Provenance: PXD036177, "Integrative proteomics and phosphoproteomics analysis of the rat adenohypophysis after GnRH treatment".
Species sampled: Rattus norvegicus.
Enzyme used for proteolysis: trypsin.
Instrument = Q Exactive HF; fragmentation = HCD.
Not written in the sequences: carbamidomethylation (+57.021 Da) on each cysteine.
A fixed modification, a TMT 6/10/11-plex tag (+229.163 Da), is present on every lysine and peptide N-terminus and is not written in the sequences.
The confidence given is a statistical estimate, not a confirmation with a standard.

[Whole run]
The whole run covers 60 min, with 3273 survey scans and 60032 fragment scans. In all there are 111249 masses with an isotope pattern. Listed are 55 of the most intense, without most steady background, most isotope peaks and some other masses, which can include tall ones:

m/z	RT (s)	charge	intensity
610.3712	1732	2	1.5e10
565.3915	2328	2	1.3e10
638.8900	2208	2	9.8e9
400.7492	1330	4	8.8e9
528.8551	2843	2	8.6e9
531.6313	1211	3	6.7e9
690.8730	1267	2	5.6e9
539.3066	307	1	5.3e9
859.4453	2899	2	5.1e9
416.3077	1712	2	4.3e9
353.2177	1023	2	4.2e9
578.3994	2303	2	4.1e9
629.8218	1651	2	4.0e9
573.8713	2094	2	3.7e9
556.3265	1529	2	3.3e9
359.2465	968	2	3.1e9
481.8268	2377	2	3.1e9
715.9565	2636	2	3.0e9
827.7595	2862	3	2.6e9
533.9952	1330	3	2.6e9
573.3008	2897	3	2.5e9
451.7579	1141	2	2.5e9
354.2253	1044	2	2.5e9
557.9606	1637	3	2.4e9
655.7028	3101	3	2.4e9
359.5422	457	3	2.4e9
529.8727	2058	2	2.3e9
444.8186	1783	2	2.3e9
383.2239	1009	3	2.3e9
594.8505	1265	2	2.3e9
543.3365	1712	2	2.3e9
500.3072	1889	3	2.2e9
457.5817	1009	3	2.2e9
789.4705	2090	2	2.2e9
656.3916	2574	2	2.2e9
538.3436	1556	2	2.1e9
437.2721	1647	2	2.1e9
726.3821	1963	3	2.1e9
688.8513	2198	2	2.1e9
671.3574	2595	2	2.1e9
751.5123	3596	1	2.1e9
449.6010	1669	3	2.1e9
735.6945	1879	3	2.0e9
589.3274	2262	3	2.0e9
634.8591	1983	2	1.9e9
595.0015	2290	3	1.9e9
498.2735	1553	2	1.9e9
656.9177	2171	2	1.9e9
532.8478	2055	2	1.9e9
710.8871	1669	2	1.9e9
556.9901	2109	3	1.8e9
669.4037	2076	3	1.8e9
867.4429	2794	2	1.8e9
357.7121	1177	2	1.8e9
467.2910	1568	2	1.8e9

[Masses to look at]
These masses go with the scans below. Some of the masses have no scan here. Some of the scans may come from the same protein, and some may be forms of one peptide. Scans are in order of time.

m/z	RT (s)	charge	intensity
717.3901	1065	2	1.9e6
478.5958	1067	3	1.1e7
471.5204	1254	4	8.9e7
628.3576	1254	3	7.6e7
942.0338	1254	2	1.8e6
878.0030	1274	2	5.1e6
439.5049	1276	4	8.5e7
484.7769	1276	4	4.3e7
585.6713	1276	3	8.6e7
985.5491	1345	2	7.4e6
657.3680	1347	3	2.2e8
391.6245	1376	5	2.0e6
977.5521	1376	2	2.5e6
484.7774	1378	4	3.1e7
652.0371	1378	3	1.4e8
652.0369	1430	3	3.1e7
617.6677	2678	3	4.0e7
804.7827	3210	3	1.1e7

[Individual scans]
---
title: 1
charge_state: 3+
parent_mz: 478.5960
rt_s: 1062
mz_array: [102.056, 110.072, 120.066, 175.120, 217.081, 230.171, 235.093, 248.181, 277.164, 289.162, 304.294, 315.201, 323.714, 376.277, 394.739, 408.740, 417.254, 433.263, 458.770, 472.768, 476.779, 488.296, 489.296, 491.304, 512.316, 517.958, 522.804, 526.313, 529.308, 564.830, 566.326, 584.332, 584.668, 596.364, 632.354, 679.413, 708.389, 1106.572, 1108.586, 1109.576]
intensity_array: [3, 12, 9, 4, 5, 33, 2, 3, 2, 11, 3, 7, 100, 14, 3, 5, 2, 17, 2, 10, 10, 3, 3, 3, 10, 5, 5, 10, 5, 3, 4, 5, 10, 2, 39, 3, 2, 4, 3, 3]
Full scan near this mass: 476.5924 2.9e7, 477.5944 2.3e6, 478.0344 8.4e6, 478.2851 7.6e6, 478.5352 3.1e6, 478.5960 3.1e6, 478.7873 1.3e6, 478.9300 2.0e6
Peptide: AQHLHQLAADT
How sure: very high
Labelled peaks: y1-H2O (102.06); imm(H) (110.07); y1 (120.07); y2-H2O (217.08); intact tag (230.17); y2 (235.09); b5++ (408.74); b6++ (472.77); b7++ (529.31); b8++ (564.83); b3 (566.33); b4 (679.41)

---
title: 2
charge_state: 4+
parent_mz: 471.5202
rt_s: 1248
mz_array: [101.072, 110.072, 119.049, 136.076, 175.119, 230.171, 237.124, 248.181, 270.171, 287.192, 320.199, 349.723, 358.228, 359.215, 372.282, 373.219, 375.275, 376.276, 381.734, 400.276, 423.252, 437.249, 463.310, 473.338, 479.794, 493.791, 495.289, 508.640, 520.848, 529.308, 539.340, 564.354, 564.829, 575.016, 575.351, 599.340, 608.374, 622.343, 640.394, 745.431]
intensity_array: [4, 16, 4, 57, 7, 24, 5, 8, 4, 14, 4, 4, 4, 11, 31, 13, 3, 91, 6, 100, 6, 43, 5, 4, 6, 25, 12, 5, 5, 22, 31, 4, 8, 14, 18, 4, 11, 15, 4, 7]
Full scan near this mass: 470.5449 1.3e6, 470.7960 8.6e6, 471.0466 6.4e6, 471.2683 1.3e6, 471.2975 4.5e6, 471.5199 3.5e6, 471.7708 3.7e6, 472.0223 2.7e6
Peptide: QHLHQLAADTYK
How sure: very high
Labelled peaks: imm(Q) (101.07); imm(H) (110.07); imm(Y) (136.08); intact tag (230.17); y2++ (270.17); b1 (358.23); b4++ (373.22); y1 (376.28); b5++ (437.25); b6++ (493.79); b2 (495.29); b7++ (529.31); y2 (539.34); b8++ (564.83); b3 (608.37); b9++ (622.34); y3 (640.39); b4 (745.43)

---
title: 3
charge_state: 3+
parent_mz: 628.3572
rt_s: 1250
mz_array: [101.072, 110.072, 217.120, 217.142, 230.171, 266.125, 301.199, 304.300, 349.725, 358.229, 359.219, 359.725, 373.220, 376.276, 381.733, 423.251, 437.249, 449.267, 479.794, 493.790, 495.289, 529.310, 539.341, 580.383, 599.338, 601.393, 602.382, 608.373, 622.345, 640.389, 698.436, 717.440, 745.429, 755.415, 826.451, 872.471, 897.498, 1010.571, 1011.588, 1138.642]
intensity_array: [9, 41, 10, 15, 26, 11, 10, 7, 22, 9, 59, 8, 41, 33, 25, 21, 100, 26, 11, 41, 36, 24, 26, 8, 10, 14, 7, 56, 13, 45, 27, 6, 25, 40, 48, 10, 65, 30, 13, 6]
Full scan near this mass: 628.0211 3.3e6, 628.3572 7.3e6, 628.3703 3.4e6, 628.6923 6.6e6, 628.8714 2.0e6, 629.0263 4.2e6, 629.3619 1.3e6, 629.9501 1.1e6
Same neutral mass as scan 2, in a different charge state and at about the same time. Shared peaks include that scan's b4++, b5++, b6++, b7++, b9++, y1, y2 and y3.
Peptide: QHLHQLAADTYK
How sure: very high
Labelled peaks: imm(Q) (101.07); imm(H) (110.07); intact tag (230.17); internal HQ (266.13); b1 (358.23); b4++ (373.22); y1 (376.28); b5++ (437.25); b6++ (493.79); b2 (495.29); b7++ (529.31); y2 (539.34); a3 (580.38); b3 (608.37); b9++ (622.35); y3 (640.39); a4 (717.44); b4 (745.43); y4 (755.42); y5 (826.45); y6 (897.50); y7 (1010.57); y8 (1138.64)

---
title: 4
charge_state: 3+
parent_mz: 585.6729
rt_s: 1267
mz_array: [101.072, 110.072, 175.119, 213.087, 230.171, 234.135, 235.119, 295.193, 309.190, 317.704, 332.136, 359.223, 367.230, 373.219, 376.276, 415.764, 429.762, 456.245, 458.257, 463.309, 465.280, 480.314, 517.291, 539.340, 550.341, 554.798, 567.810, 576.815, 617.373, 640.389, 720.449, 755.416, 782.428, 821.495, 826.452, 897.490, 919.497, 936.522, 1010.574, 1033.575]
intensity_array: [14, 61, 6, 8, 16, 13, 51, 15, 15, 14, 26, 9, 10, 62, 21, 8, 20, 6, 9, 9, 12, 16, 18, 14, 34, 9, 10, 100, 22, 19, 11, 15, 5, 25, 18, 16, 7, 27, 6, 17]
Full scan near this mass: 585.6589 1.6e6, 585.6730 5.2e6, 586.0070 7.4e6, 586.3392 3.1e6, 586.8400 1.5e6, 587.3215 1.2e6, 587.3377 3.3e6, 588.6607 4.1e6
Relative to scan 3, this peptide measures about 128.05 Da lighter. The peaks in common include scan 3's y1, y2, y3, y4, y5, y6 and y7. Moved by the same mass, divided by the ion's charge: scan 3's b2 to 367.23 (b1 here), b3 to 480.31 (b2 here), b4 to 617.37 (b3 here), b4++ to 309.19 (b3++ here), b5++ to 373.22 (b4++ here).
Peptide: HLHQLAADTYK
How sure: very high
Labelled peaks: imm(Q) (101.07); imm(H) (110.07); intact tag (230.17); b3++ (309.19); b1 (367.23); b4++ (373.22); y1 (376.28); b5++ (429.76); b6++ (465.28); b2 (480.31); y2 (539.34); b3 (617.37); y3 (640.39); y4 (755.42); y5 (826.45); y6 (897.49); y7 (1010.57)

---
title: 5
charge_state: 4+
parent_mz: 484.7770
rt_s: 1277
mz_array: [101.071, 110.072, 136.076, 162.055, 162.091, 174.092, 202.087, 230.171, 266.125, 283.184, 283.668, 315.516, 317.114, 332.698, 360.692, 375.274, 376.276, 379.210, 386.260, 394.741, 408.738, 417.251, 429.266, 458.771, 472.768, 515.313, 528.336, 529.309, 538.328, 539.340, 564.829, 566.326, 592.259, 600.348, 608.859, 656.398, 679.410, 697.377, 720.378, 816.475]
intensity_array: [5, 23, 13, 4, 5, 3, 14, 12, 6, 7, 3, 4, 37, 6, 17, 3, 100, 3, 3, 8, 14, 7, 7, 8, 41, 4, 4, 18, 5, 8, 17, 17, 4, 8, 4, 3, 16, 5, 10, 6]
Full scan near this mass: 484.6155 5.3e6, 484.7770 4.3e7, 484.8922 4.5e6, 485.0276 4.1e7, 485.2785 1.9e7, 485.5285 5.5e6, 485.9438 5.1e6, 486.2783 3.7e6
Compared with scan 1, this peptide measures about 502.31 Da heavier. The peaks in common include scan 1's b3, b4, b5++, b6++, b7++ and b8++.
Peptide: AQHLHQLAADT[-18.0106]YK
How sure: low
Close rivals: AQHLHQLAAD[-18.0106]TYK [very low]
These differ only in where the modification sits.
Labelled peaks, taking the likeliest candidate: imm(Q) (101.07); imm(H) (110.07); imm(Y) (136.08); intact tag (230.17); internal QH (266.13); b3++ (283.67); b6+++ (315.52); y4-NH3++ (360.69); y1 (376.28); internal QHL (379.21); b5++ (408.74); b2 (429.27); b6++ (472.77); b7++ (529.31); a3 (538.33); y2 (539.34); b8++ (564.83); b3 (566.33); b9++ (600.35); b4 (679.41); y4-NH3 (720.38); b5 (816.48)

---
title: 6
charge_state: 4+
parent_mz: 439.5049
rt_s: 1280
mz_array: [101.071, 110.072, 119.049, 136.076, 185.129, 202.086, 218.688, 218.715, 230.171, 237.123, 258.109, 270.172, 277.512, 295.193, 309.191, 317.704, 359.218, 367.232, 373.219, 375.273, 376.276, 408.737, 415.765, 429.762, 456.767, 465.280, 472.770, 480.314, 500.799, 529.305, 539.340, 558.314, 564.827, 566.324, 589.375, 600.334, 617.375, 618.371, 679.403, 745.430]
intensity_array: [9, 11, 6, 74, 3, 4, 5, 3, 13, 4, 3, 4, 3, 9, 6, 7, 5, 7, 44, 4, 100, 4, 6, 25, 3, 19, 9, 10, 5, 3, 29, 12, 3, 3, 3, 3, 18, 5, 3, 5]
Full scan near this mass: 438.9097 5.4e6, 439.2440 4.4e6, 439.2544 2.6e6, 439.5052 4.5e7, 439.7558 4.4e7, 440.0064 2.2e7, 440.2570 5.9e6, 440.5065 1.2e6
Same neutral mass as scan 4, in a different charge state and at about the same time. Recurring here: that scan's b2, b3, b3++, b4++, b5++, b6++, y1 and y2.
Peptide: HLHQLAADTYK
How sure: very high
Labelled peaks: imm(Q) (101.07); imm(H) (110.07); imm(Y) (136.08); internal LA (185.13); intact tag (230.17); internal AAD (258.11); y2++ (270.17); b3++ (309.19); b1 (367.23); b4++ (373.22); y1 (376.28); b5++ (429.76); b6-NH3++ (456.77); b6++ (465.28); b2 (480.31); b7++ (500.80); y2 (539.34); b8++ (558.31); a3 (589.38); b3 (617.38); b4 (745.43)

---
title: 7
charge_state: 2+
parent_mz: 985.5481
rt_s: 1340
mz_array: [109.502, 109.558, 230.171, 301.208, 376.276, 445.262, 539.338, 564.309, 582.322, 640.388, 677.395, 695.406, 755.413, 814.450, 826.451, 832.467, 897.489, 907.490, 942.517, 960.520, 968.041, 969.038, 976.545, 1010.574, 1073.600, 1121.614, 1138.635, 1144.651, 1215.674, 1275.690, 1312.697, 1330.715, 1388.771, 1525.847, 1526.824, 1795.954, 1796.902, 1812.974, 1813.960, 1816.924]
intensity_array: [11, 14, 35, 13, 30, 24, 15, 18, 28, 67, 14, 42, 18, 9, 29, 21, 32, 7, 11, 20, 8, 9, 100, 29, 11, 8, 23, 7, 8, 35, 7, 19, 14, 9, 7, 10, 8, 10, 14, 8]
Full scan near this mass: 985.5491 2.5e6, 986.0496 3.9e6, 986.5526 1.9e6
Peptide: no reliable match

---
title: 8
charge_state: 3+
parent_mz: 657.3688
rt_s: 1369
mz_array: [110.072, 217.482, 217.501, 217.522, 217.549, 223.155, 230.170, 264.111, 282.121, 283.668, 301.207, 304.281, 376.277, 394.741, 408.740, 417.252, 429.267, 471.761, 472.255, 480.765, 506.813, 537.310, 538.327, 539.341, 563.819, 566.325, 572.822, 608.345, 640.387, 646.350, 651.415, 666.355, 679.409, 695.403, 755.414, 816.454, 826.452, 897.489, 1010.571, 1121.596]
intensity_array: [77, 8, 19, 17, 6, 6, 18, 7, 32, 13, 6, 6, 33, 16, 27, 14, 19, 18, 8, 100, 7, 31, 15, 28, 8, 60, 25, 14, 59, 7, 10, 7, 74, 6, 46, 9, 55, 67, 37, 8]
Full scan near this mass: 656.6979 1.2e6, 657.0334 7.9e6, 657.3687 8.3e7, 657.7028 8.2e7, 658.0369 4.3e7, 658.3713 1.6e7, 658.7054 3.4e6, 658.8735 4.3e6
Peptide: not identified

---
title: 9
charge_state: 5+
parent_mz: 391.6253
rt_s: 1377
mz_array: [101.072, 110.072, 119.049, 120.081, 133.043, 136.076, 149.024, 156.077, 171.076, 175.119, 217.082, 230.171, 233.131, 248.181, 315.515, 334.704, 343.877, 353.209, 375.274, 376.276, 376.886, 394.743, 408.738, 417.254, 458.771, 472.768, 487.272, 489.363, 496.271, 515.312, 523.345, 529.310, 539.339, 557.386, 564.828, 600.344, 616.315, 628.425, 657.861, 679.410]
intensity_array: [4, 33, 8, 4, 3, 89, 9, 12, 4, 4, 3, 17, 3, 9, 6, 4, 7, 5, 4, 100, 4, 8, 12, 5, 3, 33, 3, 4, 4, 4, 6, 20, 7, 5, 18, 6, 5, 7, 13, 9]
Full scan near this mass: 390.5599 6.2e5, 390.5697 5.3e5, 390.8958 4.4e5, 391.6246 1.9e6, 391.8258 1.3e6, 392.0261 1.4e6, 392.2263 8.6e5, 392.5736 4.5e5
Compared with scan 2, the neutral mass is about 71.04 Da heavier. Shared peaks include scan 2's y1 and y2. Moved by the same mass, divided by the ion's charge: scan 2's b3 to 679.41 (b4 here), b4++ to 408.74 (b5++ here), b5++ to 472.77 (b6++ here), b6++ to 529.31 (b7++ here), b7++ to 564.83 (b8++ here).
Peptide: AQHLHQLAADTYK
How sure: very high
Labelled peaks: imm(Q) (101.07); imm(H) (110.07); imm(Y) (136.08); internal DT (217.08); intact tag (230.17); b6+++ (315.52); b7+++ (353.21); y1 (376.28); b8+++ (376.89); b5++ (408.74); b6++ (472.77); b7++ (529.31); y2 (539.34); b8++ (564.83); b9++ (600.34); b10++ (657.86); b4 (679.41)

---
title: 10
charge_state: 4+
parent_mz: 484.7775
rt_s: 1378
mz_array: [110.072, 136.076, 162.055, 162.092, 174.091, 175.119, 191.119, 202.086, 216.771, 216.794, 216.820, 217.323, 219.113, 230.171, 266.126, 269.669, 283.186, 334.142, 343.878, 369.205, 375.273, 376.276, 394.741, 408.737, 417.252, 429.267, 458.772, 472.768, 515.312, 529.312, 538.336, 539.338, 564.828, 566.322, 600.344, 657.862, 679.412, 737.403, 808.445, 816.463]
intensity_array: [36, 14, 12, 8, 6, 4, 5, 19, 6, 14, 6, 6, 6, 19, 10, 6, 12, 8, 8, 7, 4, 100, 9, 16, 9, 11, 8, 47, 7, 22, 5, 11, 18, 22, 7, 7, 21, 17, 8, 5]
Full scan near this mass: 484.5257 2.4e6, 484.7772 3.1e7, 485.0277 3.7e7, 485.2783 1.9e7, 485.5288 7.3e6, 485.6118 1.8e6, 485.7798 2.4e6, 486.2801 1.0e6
Against scan 9, this peptide measures about 18.01 Da lighter. The peaks in common include that scan's b5++, b6++, b7++, b8++, b9++, b10++, y1 and y2.
Peptide: AQHLHQLAADT[-18.0106]YK
How sure: moderate
Close rivals: AQHLHQLAAD[-18.0106]TYK [very low]
These differ only in where the modification sits.
Labelled peaks, taking the likeliest candidate: imm(H) (110.07); imm(Y) (136.08); intact tag (230.17); internal QH (266.13); y4++ (369.21); y1 (376.28); b5++ (408.74); b2 (429.27); b6++ (472.77); b7++ (529.31); a3 (538.34); y2 (539.34); b8++ (564.83); b3 (566.32); b9++ (600.34); b10++ (657.86); b4 (679.41); y4 (737.40); y5 (808.45); b5 (816.46)

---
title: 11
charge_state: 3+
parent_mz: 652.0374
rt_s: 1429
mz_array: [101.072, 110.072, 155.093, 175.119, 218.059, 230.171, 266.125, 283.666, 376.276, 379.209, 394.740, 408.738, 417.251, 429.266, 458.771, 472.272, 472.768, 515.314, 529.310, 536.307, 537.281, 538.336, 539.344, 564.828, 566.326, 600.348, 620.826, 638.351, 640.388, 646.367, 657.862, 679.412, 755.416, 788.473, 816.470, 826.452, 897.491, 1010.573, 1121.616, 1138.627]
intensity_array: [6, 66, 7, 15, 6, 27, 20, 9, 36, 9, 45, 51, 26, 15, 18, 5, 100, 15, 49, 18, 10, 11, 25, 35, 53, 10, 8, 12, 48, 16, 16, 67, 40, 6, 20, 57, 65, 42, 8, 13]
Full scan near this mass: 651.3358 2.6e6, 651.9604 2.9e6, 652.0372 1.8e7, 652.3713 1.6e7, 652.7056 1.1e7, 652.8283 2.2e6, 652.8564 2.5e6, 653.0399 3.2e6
The same neutral mass as scan 9, at another charge. Shared peaks include scan 9's b5++, b6++, b7++, b8++, b9++, b10++, y1 and y2.
Peptide: AQHLHQLAADTYK
How sure: very high
Labelled peaks: imm(Q) (101.07); imm(H) (110.07); intact tag (230.17); internal QH (266.13); b3++ (283.67); y1 (376.28); internal QHL (379.21); b5++ (408.74); b2 (429.27); b6++ (472.77); b7++ (529.31); a3 (538.34); y2 (539.34); b8++ (564.83); b3 (566.33); b9++ (600.35); y9++ (638.35); y3 (640.39); prec-NH3+++ (646.37); b10++ (657.86); b4 (679.41); y4 (755.42); a5 (788.47); b5 (816.47); y5 (826.45); y6 (897.49); y7 (1010.57); y8-NH3 (1121.62); y8 (1138.63)

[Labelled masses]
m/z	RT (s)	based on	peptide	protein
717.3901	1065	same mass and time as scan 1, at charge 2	AQHLHQLAADT	Gh1
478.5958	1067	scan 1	AQHLHQLAADT	Gh1
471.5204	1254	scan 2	QHLHQLAADTYK	Gh1
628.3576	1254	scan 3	QHLHQLAADTYK	Gh1
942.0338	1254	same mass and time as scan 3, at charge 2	QHLHQLAADTYK	Gh1
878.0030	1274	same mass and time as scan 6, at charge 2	HLHQLAADTYK	Gh1
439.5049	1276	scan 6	HLHQLAADTYK	Gh1
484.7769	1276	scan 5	AQHLHQLAADT[-18.0106]YK (site uncertain)	Gh1
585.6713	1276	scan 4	HLHQLAADTYK	Gh1
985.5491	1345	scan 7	unassigned	-
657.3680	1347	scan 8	unassigned	-
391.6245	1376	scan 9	AQHLHQLAADTYK	Gh1
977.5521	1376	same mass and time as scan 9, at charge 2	AQHLHQLAADTYK	Gh1
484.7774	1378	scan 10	AQHLHQLAADT[-18.0106]YK (site uncertain)	Gh1
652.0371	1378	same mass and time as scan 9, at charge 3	AQHLHQLAADTYK	Gh1
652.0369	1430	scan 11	AQHLHQLAADTYK	Gh1
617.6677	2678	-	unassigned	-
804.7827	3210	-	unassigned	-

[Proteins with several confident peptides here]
- Scans 1, 2, 3, 4, 5, 6, 9, 10 and 11: 4 peptides of Somatotropin (Gh1, P01244). These scans cover residues 43-55 of its 216 residues.